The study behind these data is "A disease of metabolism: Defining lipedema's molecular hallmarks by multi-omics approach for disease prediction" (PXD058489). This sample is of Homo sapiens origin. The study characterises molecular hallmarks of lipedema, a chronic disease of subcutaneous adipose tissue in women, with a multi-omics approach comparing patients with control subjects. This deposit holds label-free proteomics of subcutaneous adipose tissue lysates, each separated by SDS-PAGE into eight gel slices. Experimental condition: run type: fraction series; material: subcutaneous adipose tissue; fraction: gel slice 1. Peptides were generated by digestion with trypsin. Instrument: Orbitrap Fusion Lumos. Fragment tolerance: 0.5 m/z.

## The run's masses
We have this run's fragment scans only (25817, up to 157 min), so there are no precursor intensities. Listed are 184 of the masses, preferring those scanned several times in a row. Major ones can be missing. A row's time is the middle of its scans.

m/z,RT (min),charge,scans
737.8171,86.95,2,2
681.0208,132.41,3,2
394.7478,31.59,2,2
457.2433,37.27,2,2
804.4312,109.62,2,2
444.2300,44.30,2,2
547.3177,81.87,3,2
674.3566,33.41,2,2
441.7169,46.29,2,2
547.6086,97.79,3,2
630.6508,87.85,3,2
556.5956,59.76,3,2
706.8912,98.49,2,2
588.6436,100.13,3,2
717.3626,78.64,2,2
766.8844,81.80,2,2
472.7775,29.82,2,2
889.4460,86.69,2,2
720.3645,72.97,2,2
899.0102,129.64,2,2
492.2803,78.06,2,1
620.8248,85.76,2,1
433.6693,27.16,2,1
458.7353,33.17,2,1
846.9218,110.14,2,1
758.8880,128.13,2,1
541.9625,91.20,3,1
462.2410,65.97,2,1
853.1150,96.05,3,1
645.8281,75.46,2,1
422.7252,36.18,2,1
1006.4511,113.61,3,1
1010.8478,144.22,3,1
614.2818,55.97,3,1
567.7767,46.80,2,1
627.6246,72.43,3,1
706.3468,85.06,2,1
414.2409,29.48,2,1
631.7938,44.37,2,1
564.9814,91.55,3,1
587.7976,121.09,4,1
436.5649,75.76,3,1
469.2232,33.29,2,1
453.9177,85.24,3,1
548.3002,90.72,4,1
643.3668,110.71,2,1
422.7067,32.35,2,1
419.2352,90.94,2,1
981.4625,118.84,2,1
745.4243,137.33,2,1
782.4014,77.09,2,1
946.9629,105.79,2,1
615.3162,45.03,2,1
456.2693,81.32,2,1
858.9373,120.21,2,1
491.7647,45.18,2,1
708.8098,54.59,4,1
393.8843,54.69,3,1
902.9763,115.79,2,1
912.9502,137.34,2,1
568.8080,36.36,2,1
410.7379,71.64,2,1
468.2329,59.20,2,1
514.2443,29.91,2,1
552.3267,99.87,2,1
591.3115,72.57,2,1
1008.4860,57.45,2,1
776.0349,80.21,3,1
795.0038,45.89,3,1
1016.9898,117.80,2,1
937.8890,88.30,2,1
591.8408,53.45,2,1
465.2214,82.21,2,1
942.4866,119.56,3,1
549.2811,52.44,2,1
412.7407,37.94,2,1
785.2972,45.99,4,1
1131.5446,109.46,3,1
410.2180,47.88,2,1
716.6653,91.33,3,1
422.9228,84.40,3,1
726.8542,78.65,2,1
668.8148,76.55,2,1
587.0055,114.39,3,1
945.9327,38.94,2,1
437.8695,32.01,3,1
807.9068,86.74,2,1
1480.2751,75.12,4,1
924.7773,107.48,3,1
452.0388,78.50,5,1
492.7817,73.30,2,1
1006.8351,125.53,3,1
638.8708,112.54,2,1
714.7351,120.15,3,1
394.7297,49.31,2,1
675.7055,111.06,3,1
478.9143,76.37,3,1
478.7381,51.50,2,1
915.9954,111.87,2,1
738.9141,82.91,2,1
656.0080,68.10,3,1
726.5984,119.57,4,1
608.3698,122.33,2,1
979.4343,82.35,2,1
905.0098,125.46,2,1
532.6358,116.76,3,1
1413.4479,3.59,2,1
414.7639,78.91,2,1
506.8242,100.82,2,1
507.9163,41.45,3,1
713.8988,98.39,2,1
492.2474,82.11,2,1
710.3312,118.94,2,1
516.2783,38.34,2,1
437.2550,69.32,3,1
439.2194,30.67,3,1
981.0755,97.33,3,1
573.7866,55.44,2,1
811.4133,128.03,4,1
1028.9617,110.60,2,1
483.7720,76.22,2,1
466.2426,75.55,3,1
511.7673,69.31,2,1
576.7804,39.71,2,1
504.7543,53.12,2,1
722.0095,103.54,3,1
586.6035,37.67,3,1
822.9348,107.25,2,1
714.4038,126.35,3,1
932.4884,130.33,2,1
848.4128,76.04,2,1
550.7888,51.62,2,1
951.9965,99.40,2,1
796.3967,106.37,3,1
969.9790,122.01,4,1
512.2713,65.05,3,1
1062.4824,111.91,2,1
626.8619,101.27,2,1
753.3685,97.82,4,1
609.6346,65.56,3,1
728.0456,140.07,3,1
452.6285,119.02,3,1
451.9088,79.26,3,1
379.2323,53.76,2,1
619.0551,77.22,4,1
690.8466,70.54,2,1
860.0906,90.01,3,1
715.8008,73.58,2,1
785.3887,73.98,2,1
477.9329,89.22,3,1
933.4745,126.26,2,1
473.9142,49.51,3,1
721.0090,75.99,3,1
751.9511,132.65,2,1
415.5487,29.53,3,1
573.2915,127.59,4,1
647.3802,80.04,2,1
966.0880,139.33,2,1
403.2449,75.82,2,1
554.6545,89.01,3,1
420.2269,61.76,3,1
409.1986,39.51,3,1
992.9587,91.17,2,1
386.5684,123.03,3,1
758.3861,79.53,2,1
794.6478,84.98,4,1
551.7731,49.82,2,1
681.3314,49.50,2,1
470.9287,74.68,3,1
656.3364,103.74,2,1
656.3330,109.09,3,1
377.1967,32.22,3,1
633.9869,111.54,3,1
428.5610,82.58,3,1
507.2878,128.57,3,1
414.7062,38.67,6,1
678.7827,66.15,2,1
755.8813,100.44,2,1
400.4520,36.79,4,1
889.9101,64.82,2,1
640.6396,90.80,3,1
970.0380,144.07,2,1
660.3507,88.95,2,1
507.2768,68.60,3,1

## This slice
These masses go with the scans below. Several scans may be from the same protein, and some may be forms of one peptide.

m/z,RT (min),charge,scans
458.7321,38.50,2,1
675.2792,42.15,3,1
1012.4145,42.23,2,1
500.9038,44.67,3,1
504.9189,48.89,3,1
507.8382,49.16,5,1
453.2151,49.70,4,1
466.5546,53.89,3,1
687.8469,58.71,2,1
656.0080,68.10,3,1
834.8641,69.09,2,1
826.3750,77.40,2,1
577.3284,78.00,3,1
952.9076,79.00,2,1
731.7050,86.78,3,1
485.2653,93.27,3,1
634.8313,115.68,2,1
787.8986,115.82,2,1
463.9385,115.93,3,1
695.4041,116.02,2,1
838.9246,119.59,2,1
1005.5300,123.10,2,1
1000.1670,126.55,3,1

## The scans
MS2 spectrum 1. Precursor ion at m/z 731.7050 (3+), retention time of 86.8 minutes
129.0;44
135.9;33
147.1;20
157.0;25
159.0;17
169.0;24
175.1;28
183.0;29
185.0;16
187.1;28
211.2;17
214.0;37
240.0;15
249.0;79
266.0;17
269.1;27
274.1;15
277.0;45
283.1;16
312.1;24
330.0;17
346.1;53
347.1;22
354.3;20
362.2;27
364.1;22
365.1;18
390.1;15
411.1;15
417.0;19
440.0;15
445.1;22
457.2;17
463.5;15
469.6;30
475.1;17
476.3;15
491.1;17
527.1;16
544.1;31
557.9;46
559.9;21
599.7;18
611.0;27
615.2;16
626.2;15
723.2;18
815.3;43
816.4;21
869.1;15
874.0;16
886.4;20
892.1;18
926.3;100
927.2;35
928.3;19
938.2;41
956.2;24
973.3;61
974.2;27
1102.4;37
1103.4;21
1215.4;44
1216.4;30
Peptide candidates:
#1 M[Oxidation]GSHEPTISPLTPVSVSPANR | 0.90
Peaks accounted for: y1-H2O = 157.0; y1 = 175.1; y4-NH3 = 440.0; y4 = 457.2; b10(2+) or y5-NH3 = 527.1; y5 = 544.1; b5 = 557.9; y6-NH3 = 626.2; b14-H2O(2+) = 723.2; b17(2+) or b8 = 869.1; y9 = 926.3; y9 13C = 927.2; b9-H2O = 938.2; b9 = 956.2

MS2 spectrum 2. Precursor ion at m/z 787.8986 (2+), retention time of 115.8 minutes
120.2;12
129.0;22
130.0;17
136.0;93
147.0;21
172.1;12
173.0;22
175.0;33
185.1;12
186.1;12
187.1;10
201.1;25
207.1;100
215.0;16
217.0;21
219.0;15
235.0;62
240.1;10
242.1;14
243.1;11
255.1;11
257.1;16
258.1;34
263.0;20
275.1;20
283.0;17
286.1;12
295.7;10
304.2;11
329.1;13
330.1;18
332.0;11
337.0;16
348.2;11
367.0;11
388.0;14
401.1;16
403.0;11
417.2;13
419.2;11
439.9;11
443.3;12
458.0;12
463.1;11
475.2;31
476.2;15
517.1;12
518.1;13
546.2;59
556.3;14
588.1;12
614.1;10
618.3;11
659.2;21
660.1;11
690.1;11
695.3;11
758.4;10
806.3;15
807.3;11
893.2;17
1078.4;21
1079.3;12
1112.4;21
Peptide candidates: no reliable match

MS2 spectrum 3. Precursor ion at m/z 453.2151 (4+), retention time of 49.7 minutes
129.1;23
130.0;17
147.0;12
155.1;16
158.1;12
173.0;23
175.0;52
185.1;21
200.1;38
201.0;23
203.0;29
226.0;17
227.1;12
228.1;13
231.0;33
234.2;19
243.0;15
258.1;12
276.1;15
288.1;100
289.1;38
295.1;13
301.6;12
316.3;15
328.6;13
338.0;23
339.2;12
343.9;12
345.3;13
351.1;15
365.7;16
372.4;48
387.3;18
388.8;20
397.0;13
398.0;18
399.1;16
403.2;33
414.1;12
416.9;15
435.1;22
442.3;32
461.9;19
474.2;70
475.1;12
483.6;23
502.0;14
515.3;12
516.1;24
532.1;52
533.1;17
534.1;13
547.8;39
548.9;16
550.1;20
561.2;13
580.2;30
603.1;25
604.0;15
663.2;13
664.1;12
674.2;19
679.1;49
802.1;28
Peptide candidates:
#1 HM[Oxidation]KHPQGDM[Oxidation]IAEDIR | 0.99
Peaks accounted for: y1 = 175.0; y2 = 288.1; y3 = 403.2; b7(2+) = 416.9; b8(2+) = 474.2; y4 = 532.1; b9(2+) = 547.8; b4 = 550.1; y5 = 603.1

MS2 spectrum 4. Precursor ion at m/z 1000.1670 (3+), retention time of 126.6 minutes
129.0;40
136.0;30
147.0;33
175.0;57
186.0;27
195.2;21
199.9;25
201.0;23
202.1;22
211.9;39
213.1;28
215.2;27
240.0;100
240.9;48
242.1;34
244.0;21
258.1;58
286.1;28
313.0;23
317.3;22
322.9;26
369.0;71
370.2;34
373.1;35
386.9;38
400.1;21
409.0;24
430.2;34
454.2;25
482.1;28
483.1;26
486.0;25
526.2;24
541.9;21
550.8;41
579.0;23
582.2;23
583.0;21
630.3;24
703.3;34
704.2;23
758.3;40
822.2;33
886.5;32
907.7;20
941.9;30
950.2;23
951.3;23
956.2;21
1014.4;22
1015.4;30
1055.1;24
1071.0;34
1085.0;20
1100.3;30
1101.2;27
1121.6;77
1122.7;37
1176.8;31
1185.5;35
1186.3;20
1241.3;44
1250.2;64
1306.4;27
Peptide candidates:
#1 EQELQQTLQQEQSVLDQLRGEAEAAR as its M+1 isotope | 0.65
#2 EQELQ[Deamidated]QTLQQEQSVLDQLRGEAEAAR | 0.15
#3 EQELQQ[Deamidated]TLQQEQSVLDQLRGEAEAAR | 0.10
Peaks accounted for (top candidate): y1 = 175.0; b2-H2O = 240.0; b2 = 258.1; y3 = 317.3; b3 = 386.9; y8(2+) = 430.2; b4-H2O = 482.1; y10(2+) = 550.8; y7 = 703.3; y14(2+) = 758.3; y15(2+) = 822.2; y16(2+) = 886.5; y17(2+) = 950.2; y18(2+) = 1014.4; y19(2+) = 1071.0; y10 = 1100.3; y20(2+) = 1121.6; b20(2+) = 1176.8; y21(2+) = 1185.5; b21(2+) = 1241.3; y23(2+) = 1306.4

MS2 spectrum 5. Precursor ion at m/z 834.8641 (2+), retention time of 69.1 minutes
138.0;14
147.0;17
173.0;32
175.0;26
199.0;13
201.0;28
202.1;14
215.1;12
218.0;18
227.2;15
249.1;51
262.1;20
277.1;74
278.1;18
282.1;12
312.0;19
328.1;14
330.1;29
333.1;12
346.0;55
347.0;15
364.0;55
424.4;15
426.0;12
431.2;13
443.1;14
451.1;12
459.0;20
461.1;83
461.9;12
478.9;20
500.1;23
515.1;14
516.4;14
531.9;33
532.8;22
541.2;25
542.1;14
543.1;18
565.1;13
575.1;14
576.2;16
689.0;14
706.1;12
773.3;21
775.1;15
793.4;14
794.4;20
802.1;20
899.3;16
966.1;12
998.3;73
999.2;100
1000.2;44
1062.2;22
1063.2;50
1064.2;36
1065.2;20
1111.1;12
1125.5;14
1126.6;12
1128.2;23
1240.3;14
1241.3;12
Peptide candidates:
#1 FESLEPEM[Oxidation]NN[Deamidated]QASR | 0.55
#2 FESLEPEM[Oxidation]N[Deamidated]NQASR | 0.10
The site of the modification is ambiguous.
Peaks accounted for (top candidate): y1 = 175.0; a2 = 249.1; y2 = 262.1; b2 = 277.1; y3 = 333.1; b3-H2O = 346.0; b3 = 364.0; y4-H2O = 443.1; y4 = 461.1; y4 13C = 461.9; y9(2+) = 531.9; y5 = 576.2; y9 = 1063.2; y9 13C = 1064.2

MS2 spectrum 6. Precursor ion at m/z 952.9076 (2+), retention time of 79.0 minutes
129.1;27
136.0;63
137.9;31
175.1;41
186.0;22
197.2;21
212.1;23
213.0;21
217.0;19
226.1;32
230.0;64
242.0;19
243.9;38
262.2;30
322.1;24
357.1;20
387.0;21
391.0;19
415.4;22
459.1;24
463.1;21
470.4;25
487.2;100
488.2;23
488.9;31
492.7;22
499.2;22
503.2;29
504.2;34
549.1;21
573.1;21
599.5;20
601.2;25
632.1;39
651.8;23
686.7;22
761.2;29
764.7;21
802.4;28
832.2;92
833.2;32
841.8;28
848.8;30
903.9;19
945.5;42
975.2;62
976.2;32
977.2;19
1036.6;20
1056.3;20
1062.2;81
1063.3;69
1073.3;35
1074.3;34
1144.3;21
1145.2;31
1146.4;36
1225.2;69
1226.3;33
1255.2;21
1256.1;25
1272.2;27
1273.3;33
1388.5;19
Peptide candidates:
#1 NNEGTYYSPNYNPQSR as its M+1 isotope | 0.85
Peaks accounted for: immonium Y = 136.0; y1 = 175.1; b2-NH3 = 212.1; y2 = 262.2; a4 = 387.0; y4 = 487.2; y4 13C = 488.2; b5-NH3 = 499.2; y5 = 601.2; y8 = 975.2; y8 13C = 976.2; y9 = 1062.2; y9 13C = 1063.3; y10 = 1225.2; y10 13C = 1226.3; y11 = 1388.5

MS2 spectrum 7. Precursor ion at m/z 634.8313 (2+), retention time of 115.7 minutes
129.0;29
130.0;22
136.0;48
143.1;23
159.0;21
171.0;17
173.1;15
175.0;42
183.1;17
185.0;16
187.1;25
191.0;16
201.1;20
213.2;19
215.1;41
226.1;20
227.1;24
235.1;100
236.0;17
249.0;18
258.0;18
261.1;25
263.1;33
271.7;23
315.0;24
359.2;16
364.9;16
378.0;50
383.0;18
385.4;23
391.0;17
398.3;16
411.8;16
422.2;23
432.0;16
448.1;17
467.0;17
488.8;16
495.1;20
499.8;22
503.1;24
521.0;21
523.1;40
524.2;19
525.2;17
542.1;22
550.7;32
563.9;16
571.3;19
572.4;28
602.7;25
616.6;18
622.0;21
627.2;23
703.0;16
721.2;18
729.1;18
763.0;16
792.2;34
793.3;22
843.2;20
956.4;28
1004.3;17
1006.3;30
Peptide candidates:
#1 DFDVAVVTFQK | 0.99
Peaks accounted for: y1-H2O = 129.0; a2 = 235.1; y2-NH3 = 258.0; b2 = 263.1; b3 = 378.0; y3 = 422.2; y4 = 523.1; y4 13C = 524.2; y5 = 622.0; y6 = 721.2; y7 = 792.2; y7 13C = 793.3; y9 = 1006.3

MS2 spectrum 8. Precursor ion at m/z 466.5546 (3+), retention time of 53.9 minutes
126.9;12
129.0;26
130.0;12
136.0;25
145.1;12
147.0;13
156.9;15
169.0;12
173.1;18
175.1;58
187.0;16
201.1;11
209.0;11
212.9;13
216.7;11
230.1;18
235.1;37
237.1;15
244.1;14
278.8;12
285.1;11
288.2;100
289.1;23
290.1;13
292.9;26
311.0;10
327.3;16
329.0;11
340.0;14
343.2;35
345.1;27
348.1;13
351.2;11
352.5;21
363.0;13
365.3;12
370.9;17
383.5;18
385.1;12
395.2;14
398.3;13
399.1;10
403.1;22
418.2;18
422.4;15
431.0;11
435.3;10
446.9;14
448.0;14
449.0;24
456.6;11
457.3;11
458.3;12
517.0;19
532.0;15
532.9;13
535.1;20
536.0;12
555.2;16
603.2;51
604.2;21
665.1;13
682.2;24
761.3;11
Compared with scan 3, the neutral mass is about 412.19 Da lighter. Shared peaks include that scan's y1, y2 and y5.
Peptide candidates:
#1 HPQGDM[Oxidation]IAEDIR | 0.99
Peaks accounted for: y1 = 175.1; b2 = 235.1; y2 = 288.2; b3-H2O = 345.1; b3 = 363.0; y3-H2O = 385.1; b7(2+) = 398.3; b4-NH3 or y3 = 403.1; b5 = 535.1; y5 = 603.2; y5 13C = 604.2; b6 = 682.2

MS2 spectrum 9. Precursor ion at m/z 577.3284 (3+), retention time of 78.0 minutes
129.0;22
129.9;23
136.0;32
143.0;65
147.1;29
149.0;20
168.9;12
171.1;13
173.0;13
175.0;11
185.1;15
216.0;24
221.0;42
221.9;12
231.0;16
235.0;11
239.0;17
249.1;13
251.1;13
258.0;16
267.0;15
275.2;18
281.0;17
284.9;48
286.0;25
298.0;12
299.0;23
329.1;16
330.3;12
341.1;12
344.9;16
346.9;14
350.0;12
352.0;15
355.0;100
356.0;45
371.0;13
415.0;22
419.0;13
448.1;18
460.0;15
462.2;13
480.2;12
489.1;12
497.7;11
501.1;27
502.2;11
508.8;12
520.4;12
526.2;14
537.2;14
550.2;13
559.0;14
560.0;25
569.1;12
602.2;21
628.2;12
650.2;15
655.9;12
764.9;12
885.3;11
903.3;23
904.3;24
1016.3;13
Peptide candidates:
#1 GISQTNLITTVTPEKK | 0.90
Peaks accounted for: a2 = 143.0; y1 = 147.1; b2 = 171.1; b3 = 258.0; y2 = 275.2; y4 = 501.1; y4 13C = 502.2; y9(2+) = 508.8; y5 = 602.2; y8 = 903.3

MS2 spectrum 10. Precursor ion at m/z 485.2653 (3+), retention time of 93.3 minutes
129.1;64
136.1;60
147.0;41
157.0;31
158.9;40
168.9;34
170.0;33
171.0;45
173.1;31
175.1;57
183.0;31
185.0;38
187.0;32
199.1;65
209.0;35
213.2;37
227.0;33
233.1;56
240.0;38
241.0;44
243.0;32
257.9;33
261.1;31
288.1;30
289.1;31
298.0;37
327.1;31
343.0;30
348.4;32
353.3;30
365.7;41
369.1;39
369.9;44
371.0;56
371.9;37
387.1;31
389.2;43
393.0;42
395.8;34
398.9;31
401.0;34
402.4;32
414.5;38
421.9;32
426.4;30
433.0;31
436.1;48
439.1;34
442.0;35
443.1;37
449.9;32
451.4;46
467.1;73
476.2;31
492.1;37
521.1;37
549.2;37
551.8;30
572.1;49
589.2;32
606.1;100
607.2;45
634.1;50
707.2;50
Peptide candidates:
#1 KNDYIITGGGFLR | 0.99
Peaks accounted for: immonium Y = 136.1; y1 = 175.1; b2 = 243.0; y2 = 288.1; y9(2+) = 467.1; y4 = 492.1; b4 = 521.1; y5 = 549.2; y6 or y11(2+) = 606.1; b5 = 634.1; y7 = 707.2

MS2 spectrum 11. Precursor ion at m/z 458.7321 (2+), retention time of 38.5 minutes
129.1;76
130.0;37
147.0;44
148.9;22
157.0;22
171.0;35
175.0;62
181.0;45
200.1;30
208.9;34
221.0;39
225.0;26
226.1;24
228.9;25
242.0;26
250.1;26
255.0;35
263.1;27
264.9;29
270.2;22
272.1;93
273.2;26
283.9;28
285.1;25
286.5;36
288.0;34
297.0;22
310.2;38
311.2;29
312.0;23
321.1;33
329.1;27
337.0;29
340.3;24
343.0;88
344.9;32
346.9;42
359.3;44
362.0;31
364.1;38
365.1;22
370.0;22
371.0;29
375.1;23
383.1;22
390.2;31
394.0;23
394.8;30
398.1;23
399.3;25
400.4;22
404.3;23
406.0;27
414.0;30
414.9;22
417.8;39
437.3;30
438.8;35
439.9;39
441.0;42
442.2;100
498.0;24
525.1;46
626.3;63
Peptide candidates:
#1 EPTM[Oxidation]VAPR | 0.99
Peaks accounted for: y1-H2O = 157.0; y1 = 175.0; y2 = 272.1; y3 = 343.0; y4 = 442.2

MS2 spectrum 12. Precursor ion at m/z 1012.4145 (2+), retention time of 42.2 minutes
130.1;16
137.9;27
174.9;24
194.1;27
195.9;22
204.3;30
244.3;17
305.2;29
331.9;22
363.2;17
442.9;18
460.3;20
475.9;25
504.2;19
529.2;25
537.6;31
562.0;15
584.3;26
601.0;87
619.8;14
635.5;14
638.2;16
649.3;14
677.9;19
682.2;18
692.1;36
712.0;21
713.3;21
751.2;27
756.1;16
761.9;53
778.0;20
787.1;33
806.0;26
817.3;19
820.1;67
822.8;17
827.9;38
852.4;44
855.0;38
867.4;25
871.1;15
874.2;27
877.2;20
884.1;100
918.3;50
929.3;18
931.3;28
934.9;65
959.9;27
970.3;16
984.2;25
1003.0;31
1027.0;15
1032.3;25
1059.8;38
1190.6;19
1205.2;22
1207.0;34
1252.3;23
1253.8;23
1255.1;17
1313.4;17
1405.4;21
Peptide candidates:
#1 RVTEDSEEEEEEEEER | 0.90
Peaks accounted for: y1 = 174.9; y4 = 562.0; b5 = 601.0; y11(2+) = 712.0; b7 = 817.3; y6 = 820.1; b8-NH3 = 929.3; parent-H2O(2+) = 1003.0; y9 = 1207.0; y11-H2O = 1405.4

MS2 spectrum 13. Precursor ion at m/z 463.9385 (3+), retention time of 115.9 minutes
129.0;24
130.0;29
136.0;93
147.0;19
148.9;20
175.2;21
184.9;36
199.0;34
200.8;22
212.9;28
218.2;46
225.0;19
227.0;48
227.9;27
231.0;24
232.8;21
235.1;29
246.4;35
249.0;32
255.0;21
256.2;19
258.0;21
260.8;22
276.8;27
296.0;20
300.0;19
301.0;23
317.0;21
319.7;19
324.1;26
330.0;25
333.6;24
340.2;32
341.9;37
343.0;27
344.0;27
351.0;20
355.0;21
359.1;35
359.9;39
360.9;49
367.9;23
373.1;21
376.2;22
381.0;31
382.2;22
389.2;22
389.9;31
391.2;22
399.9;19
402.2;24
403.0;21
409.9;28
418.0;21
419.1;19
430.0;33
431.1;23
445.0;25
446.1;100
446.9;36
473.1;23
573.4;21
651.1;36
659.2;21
Peptide candidates:
#1 LLYVLEADAAIAK | 0.90
Peaks accounted for: immonium Y = 136.0; y1 = 147.0; a2 = 199.0; y2 = 218.2; b2 = 227.0; y7(2+) = 330.0; y4 = 402.2; y5 = 473.1; y7 = 659.2

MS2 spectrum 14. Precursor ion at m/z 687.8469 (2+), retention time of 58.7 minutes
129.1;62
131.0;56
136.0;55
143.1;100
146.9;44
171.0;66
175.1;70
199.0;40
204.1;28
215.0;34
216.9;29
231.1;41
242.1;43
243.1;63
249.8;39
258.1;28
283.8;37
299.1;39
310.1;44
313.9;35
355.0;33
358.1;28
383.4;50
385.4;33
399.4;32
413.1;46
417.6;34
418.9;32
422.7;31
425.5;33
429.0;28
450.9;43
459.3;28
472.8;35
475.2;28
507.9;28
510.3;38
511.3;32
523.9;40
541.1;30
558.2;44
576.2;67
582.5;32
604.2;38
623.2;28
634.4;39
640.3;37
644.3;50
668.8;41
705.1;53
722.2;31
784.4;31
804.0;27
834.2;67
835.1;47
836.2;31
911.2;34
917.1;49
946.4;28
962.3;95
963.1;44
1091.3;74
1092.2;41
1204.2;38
Peptide candidates:
#1 AVLEQEETAAASR | 0.99
Peaks accounted for: a2 = 143.1; b2 = 171.0; y1 = 175.1; b4 = 413.1; y8(2+) = 417.6; y5 = 475.2; b5 = 541.1; y6 = 576.2; y7 = 705.1; y8 = 834.2; y8 13C = 835.1; y9 = 962.3; y9 13C = 963.1; y10 = 1091.3; y10 13C = 1092.2

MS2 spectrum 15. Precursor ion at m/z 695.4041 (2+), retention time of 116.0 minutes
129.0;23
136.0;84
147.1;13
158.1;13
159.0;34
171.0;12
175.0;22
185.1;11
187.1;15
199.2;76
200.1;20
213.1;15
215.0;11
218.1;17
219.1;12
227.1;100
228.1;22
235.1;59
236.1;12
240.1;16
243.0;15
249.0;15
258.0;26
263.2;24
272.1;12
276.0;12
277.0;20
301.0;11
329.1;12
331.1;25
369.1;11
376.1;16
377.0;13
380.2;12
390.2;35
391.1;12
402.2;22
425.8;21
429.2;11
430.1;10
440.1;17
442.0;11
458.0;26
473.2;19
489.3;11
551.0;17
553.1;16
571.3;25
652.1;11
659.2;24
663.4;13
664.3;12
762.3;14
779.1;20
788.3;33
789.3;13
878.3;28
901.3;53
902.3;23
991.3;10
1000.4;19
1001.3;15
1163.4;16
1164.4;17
Same neutral mass as scan 13, in a different charge state and at about the same time. The peaks in common include scan 13's b2, y1, y2, y4, y5 and y7.
Peptide candidates:
#1 LLYVLEADAAIAK | 0.99
Peaks accounted for: y1-H2O = 129.0; immonium Y = 136.0; y1 = 147.1; a2 = 199.2; y2 = 218.1; b2 = 227.1; y3 = 331.1; b3 = 390.2; b3 13C = 391.1; y4 = 402.2; y5 = 473.2; b4 = 489.3; y7 = 659.2; y8 = 788.3; y8 13C = 789.3; y9 = 901.3; y9 13C = 902.3; y10 = 1000.4; y10 13C = 1001.3; y11 = 1163.4

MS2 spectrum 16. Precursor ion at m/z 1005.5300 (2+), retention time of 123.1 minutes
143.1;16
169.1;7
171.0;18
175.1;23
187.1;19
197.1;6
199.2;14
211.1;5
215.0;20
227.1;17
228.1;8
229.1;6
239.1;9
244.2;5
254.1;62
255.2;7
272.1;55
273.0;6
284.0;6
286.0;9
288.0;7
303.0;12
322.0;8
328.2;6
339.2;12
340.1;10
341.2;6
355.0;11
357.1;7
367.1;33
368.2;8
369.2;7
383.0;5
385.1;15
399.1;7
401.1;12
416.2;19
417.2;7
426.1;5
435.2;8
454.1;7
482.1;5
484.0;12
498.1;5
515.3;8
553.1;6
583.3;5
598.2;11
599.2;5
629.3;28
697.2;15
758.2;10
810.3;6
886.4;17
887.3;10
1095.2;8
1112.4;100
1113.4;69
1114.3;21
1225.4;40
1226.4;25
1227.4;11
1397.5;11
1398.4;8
Peptide candidates:
#1 GLTLLDGDLPEQENVLQR | 0.99
Peaks accounted for: a2 = 143.1; b2 = 171.0; y1 = 175.1; a3 = 244.2; b3-H2O = 254.1; b3 = 272.1; y2-NH3 = 286.0; y2 = 303.0; a4 = 357.1; b4-H2O = 367.1; b4 = 385.1; y3-NH3 = 399.1; y3 = 416.2; y3 13C = 417.2; y4 = 515.3; y5 = 629.3; y6 = 758.2; y7 = 886.4; y7 13C = 887.3; y9 = 1112.4; y9 13C = 1113.4; y10 = 1225.4; y10 13C = 1226.4; y12 = 1397.5; y12 13C = 1398.4

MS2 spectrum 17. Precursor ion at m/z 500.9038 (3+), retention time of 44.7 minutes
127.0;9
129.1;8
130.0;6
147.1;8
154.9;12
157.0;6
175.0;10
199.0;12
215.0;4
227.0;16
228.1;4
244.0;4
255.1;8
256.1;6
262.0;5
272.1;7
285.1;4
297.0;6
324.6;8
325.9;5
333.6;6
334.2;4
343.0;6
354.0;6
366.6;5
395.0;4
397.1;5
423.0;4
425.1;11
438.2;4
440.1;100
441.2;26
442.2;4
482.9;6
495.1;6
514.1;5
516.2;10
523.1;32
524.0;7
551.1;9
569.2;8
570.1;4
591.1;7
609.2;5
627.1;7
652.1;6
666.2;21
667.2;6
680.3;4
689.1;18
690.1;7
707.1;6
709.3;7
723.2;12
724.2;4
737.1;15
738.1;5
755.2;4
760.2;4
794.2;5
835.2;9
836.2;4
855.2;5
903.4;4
Peptide candidates:
#1 RAS[Phospho]GAPSAGPEPAPR | 0.95
Peaks accounted for: a1 = 129.1; y1-H2O = 157.0; y1 = 175.0; b4(2+) = 227.0; y2 = 272.1; y5(2+) = 285.1; b3-H3PO4 = 297.0; y3 = 343.0; b3 = 395.0; b5-H3PO4 = 425.1; y4 = 440.1; y11-H2O(2+) = 516.2; b5 = 523.1; b5 13C = 524.0; y5-H2O = 551.1; y5 = 569.2; y5 13C = 570.1; b7-H3PO4 = 609.2; y6 = 666.2; y6 13C = 667.2; b8-H3PO4 = 680.3; b7-H2O = 689.1; b7-H2O 13C = 690.1; b7 = 707.1; y7 = 723.2; y7 13C = 724.2; b8-H2O = 760.2; y8 = 794.2; b9 = 835.2; b9 13C = 836.2

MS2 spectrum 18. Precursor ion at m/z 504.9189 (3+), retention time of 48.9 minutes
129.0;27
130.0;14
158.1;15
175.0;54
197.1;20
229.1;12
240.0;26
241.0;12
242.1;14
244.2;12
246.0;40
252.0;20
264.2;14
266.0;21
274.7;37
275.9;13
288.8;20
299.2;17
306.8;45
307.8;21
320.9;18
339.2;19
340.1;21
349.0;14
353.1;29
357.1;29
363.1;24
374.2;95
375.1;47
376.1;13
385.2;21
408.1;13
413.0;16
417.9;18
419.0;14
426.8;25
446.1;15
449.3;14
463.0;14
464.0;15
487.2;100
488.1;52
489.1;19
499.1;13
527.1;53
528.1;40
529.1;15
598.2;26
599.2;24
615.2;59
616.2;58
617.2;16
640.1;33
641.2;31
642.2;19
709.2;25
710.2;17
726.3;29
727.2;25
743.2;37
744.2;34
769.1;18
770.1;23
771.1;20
Peptide candidates:
#1 QVAEQGGDLSPAANR | 0.65
Peaks accounted for: y1 = 175.0; b3 = 299.2; parent-H2O(3+) = 499.1; y6 = 615.2

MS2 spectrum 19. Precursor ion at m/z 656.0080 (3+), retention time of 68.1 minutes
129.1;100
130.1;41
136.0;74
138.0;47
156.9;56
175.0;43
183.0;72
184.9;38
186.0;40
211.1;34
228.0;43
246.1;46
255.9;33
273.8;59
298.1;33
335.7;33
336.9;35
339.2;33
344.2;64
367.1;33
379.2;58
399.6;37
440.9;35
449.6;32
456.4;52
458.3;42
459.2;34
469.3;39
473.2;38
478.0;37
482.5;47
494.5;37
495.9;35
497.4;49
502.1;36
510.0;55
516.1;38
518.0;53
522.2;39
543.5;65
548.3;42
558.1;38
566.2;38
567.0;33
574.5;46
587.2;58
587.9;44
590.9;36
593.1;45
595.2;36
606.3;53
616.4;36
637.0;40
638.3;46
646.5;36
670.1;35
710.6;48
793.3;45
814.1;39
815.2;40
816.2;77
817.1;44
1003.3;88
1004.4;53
Peptide candidates:
#1 RSSQGATQM[Oxidation]PLYSSPIVK | 0.99
Peaks accounted for: a1 or y1-H2O = 129.1; immonium Y = 136.0; y2 = 246.1; y4 = 456.4; b9(2+) = 482.5; y9(2+) = 502.1; b5 = 516.1; y5 = 543.5; b6 or b11(2+) = 587.2; y7 = 793.3; b8 = 816.2; b8 13C = 817.1

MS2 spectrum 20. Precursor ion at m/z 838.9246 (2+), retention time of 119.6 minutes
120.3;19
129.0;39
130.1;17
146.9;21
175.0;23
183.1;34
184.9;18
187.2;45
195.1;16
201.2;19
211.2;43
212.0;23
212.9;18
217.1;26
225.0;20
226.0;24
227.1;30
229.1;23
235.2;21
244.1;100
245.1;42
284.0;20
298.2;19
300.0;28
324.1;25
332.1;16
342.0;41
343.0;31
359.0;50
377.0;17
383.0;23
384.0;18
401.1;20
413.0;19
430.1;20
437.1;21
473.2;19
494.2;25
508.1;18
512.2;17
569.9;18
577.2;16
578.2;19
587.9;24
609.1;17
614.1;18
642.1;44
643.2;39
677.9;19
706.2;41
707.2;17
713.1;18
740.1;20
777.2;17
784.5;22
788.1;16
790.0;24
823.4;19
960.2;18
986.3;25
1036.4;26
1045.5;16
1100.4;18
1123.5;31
Peptide candidates:
#1 NPFMSPLLAPDSM[Oxidation]LK | 0.99
Peaks accounted for: y1-H2O = 129.0; y1 = 146.9; b2-NH3 = 195.1; b3-NH3 = 342.0; b3 = 359.0; b4-NH3 = 473.2; y4 = 494.2; b5 = 577.2; y5 = 609.1; y6 = 706.2; y6 13C = 707.2; y7 = 777.2; y10 = 1100.4

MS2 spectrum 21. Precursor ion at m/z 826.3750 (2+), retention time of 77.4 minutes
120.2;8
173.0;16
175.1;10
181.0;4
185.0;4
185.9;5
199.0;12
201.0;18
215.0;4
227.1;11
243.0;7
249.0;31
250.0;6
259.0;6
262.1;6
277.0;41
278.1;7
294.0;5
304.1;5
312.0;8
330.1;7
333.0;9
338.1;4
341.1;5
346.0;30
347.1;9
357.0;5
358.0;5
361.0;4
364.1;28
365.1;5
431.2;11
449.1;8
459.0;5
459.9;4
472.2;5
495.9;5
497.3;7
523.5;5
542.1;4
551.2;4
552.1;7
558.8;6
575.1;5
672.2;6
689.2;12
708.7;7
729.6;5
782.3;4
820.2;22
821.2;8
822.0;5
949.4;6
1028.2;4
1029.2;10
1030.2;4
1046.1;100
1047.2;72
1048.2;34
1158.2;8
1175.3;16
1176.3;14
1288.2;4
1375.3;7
Peptide candidates:
#1 FESLEPEMNNQASR | 0.99
Peaks accounted for: y1 = 175.1; a2 = 249.0; b2-H2O = 259.0; y2 = 262.1; b2 = 277.0; y3 = 333.0; b3-H2O = 346.0; b3 = 364.1; b3 13C = 365.1; a4 = 449.1; b4-H2O = 459.0; y5 = 575.1; y6-NH3 = 672.2; y6 = 689.2; y7 = 820.2; y7 13C = 821.2; y8 = 949.4; y9-H2O = 1028.2; y9-NH3 = 1029.2; y9-NH3 13C = 1030.2; y9 = 1046.1; y9 13C = 1047.2; y10 = 1175.3; y10 13C = 1176.3; y12 = 1375.3

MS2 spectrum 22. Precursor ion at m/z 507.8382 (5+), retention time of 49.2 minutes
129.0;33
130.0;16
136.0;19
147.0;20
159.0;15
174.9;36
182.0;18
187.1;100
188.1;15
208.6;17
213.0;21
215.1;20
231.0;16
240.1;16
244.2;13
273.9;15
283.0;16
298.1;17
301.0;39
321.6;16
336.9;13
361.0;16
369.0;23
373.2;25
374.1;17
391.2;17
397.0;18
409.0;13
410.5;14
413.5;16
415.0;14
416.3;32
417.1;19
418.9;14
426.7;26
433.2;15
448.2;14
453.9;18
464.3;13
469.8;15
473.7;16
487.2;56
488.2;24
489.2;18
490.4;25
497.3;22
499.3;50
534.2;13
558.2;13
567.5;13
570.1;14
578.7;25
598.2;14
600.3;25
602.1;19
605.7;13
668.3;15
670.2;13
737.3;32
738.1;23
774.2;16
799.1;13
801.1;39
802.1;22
Peptide candidates:
#1 HYEAVHDAGN[Deamidated]DSGHGGESNLALKR | 0.35
#2 HYEAVHDAGNDSGHGGESN[Deamidated]LALKR | 0.15
The site of the modification is ambiguous.
Peaks accounted for (top candidate): immonium Y = 136.0; y1 = 174.9; b2-H2O = 283.0; b2 = 301.0; b6(2+) = 369.0; y3 = 416.3; b7(2+) = 426.7; y4 = 487.2; y4 13C = 488.2; y5 or b5 = 600.3; b11(2+) = 605.7; b6 = 737.3; y7 = 801.1; y7 13C = 802.1

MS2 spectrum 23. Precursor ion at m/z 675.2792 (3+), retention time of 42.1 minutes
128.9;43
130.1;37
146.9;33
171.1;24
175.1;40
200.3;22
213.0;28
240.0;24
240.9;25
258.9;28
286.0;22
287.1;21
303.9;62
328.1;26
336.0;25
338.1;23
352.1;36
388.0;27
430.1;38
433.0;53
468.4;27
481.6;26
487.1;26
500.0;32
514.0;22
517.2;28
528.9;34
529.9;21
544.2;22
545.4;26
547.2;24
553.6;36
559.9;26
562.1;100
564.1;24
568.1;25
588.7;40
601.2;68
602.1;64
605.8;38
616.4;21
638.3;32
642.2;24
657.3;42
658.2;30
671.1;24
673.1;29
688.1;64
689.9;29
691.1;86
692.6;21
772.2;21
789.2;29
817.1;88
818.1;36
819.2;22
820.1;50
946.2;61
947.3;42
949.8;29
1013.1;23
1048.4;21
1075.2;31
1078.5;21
Same neutral mass as scan 12, at another charge and at about the same time. The peaks in common include scan 12's b5, b7, y1, y4 and y6.
Peptide candidates:
#1 RVTEDSEEEEEEEEER | 0.99
Peaks accounted for: a1 = 128.9; y1 = 175.1; y2-H2O = 286.0; y2 = 303.9; y3 = 433.0; y4-H2O = 544.2; y4 = 562.1; b5 = 601.2; b6-NH3 = 671.1; y5-H2O = 673.1; b6 = 688.1; y5 = 691.1; a7 = 789.2; b7 = 817.1; b7 13C = 818.1; y6 = 820.1; b8 = 946.2; b8 13C = 947.3; b9 = 1075.2

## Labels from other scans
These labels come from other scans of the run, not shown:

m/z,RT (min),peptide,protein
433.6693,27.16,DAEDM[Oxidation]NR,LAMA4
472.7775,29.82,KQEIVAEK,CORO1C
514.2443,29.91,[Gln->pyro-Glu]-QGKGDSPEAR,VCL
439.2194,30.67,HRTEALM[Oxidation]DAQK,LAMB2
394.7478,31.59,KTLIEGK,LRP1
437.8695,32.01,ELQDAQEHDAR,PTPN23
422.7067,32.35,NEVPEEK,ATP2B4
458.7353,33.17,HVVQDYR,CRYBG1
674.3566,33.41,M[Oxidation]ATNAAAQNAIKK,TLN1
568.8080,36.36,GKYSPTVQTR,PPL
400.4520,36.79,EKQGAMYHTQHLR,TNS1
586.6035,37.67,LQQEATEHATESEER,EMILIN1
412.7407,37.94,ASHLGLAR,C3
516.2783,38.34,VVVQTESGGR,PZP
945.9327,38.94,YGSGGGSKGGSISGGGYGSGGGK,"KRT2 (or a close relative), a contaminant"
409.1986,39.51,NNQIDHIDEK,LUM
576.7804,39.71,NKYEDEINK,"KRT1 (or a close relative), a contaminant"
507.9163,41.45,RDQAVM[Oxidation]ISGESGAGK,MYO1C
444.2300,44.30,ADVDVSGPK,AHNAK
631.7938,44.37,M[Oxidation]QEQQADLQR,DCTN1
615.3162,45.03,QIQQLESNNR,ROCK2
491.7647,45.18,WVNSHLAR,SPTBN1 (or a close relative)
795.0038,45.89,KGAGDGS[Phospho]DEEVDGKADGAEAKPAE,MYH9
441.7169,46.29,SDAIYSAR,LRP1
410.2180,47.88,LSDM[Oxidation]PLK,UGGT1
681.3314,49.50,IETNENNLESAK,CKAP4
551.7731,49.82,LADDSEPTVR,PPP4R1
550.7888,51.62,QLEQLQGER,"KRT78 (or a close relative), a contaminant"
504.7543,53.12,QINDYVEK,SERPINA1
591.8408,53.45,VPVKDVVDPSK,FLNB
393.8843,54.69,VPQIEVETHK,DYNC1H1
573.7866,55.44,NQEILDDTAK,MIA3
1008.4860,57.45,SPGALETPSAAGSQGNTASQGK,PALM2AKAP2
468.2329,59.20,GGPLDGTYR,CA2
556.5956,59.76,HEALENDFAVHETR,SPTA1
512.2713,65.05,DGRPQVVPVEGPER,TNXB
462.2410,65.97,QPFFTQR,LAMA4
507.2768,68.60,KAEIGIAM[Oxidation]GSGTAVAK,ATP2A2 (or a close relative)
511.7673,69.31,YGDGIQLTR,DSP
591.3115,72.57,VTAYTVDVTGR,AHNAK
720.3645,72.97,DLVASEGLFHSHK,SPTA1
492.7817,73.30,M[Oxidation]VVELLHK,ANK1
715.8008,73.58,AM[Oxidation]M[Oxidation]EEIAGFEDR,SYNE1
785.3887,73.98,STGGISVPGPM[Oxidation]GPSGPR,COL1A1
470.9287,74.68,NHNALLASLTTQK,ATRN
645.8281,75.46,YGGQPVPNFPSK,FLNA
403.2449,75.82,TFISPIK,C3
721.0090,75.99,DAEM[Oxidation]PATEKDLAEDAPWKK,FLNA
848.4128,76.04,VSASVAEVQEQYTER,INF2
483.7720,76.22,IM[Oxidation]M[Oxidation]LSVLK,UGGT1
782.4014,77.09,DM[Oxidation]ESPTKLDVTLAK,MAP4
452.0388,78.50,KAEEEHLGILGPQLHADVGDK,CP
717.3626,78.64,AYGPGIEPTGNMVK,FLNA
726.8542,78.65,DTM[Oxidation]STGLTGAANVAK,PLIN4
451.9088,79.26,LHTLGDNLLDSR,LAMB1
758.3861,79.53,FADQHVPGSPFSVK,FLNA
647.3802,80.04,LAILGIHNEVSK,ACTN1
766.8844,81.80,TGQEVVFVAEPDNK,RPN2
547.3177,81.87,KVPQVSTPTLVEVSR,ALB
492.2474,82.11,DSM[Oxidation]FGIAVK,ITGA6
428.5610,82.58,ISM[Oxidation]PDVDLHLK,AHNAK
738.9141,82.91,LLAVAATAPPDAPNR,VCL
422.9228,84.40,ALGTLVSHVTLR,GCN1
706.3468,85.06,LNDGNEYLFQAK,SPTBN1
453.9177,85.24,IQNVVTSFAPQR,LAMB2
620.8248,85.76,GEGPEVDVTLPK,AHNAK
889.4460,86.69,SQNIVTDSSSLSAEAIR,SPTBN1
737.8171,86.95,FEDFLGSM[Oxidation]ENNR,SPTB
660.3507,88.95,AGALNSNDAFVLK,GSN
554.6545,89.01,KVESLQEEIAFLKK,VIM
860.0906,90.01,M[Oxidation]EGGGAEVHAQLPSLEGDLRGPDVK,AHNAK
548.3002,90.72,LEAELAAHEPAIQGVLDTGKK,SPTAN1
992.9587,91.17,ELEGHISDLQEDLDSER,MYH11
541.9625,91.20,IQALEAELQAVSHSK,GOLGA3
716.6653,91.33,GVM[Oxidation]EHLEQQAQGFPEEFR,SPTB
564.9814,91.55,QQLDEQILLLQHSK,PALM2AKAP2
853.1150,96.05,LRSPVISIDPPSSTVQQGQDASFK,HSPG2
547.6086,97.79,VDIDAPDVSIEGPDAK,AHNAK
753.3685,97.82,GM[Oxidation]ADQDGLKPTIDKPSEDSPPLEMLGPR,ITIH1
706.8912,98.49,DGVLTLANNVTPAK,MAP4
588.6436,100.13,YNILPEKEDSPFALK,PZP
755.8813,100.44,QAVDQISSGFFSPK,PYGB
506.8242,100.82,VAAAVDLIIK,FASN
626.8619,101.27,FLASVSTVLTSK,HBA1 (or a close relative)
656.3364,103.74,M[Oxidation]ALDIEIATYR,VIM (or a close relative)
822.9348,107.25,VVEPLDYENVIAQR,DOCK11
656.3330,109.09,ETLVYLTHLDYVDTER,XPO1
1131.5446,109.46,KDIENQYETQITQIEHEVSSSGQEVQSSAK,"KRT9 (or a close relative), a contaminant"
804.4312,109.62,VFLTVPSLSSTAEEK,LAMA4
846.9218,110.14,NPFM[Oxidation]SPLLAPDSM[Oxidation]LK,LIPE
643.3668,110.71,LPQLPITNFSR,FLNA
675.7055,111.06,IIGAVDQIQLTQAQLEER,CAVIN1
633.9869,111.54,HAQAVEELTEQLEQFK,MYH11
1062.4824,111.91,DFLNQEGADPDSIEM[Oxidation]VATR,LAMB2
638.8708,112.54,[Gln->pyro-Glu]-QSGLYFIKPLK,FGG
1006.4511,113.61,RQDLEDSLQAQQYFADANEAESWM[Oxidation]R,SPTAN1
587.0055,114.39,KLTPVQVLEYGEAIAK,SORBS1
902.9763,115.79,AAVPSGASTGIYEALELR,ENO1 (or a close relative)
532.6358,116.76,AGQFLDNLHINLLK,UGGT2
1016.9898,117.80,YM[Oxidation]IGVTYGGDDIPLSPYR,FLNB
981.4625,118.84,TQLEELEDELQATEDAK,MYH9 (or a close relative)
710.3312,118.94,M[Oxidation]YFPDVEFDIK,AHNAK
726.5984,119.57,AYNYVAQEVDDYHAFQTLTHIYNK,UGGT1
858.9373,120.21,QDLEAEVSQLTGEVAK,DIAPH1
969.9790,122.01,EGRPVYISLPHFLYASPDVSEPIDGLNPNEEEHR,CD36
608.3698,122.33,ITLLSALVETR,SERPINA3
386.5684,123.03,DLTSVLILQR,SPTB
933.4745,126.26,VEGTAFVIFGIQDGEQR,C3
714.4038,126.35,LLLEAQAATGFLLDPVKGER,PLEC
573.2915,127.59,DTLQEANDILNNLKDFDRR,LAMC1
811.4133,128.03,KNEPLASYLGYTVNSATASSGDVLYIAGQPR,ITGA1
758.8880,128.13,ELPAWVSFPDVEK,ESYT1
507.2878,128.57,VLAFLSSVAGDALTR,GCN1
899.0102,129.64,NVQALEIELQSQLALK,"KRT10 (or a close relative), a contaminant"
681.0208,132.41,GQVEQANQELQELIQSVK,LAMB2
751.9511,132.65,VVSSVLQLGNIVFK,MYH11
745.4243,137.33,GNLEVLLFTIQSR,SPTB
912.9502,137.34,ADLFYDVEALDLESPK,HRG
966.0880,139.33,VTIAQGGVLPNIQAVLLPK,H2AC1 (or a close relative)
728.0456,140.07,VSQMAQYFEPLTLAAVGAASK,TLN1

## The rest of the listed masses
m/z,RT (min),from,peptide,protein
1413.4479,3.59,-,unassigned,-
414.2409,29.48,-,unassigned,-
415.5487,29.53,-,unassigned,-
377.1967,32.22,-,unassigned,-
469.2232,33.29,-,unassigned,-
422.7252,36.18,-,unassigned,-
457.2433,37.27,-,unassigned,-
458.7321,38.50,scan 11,EPTM[Oxidation]VAPR,INF2
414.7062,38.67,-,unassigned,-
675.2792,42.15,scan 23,RVTEDSEEEEEEEEER,FBLN2
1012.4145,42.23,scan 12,RVTEDSEEEEEEEEER,FBLN2
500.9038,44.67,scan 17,RAS[Phospho]GAPSAGPEPAPR,PLIN1
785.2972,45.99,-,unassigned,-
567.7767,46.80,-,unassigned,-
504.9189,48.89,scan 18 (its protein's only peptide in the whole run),QVAEQGGDLSPAANR (uncertain),"STK10, if the peptide is right (rests on one peptide)"
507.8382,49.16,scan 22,HYEAVHDAGN[Deamidated]DSGHGGESNLALKR (only a guess),"EEA1, if the peptide is right"
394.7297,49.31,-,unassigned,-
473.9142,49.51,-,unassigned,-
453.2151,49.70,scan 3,HM[Oxidation]KHPQGDM[Oxidation]IAEDIR,PPL
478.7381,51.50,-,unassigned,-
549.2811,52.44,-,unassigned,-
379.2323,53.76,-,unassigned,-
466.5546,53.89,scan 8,HPQGDM[Oxidation]IAEDIR,PPL
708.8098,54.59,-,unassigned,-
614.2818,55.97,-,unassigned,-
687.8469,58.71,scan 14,AVLEQEETAAASR,EPB41L3
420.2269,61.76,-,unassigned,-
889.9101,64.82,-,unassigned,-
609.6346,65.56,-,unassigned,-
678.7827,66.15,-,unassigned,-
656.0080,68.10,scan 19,RSSQGATQM[Oxidation]PLYSSPIVK,LIPE
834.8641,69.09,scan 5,FESLEPEM[Oxidation]NN[Deamidated]QASR (uncertain),"SPTBN1, if the peptide is right"
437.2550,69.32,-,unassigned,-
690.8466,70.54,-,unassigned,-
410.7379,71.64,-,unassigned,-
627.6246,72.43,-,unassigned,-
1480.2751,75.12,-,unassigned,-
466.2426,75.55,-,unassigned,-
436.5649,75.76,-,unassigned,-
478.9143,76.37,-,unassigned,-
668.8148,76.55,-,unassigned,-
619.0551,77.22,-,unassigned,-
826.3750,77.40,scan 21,FESLEPEMNNQASR,SPTBN1
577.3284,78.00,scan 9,GISQTNLITTVTPEKK,EPB41L3
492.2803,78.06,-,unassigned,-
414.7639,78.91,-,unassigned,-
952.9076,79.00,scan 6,NNEGTYYSPNYNPQSR as its M+1 isotope,CP
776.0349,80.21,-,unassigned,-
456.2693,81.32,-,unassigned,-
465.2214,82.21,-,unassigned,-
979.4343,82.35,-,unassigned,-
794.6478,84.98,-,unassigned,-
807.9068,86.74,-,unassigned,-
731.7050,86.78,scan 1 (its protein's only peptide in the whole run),M[Oxidation]GSHEPTISPLTPVSVSPANR,AQP7 (rests on one peptide)
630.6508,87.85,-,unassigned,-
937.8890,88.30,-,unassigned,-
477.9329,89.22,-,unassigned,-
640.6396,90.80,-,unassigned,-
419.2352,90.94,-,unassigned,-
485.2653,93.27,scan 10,KNDYIITGGGFLR,PARP14
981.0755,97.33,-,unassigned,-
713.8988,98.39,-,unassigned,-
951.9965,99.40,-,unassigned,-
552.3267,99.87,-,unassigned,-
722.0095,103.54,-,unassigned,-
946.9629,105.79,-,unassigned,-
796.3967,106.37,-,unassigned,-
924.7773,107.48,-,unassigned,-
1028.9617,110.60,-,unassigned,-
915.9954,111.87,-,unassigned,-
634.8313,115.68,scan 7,DFDVAVVTFQK,PARP14
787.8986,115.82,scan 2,unassigned,-
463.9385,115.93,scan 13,LLYVLEADAAIAK,PPL
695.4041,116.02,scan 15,LLYVLEADAAIAK,PPL
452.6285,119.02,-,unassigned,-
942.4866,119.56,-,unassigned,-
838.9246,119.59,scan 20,NPFMSPLLAPDSM[Oxidation]LK,LIPE
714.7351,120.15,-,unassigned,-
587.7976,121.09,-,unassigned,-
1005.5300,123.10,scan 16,GLTLLDGDLPEQENVLQR,PLIN1
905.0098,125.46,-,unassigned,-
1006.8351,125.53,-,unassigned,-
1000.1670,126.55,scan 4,EQELQQTLQQEQSVLDQLRGEAEAAR as its M+1 isotope (modification uncertain),PLEC
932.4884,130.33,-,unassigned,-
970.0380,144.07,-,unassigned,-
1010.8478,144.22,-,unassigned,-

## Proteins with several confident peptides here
- Scans 3, 8, 13 and 15: 3 peptides of Periplakin (PPL, O60437). These scans cover residues 81-108 of its 1756 residues.
- Scans 7 and 10: 2 peptides of Protein mono-ADP-ribosyltransferase PARP14 (PARP14, Q460N5). These scans cover residues 187-197 and 1282-1294 of its 1801 residues.
- Scans 9 and 14: 2 peptides of Band 4.1-like protein 3 (EPB41L3, Q9Y2J2). These scans cover residues 458-473 and 912-924 of its 1087 residues.
- Scans 16 and 17: 2 peptides of Perilipin-1 (PLIN1, O60240). These scans cover residues 6-23 and 434-448 of its 522 residues.
- Scans 19 and 20: 2 peptides of Hormone-sensitive lipase (LIPE, Q05469). These scans cover residues 949-981 of its 1076 residues.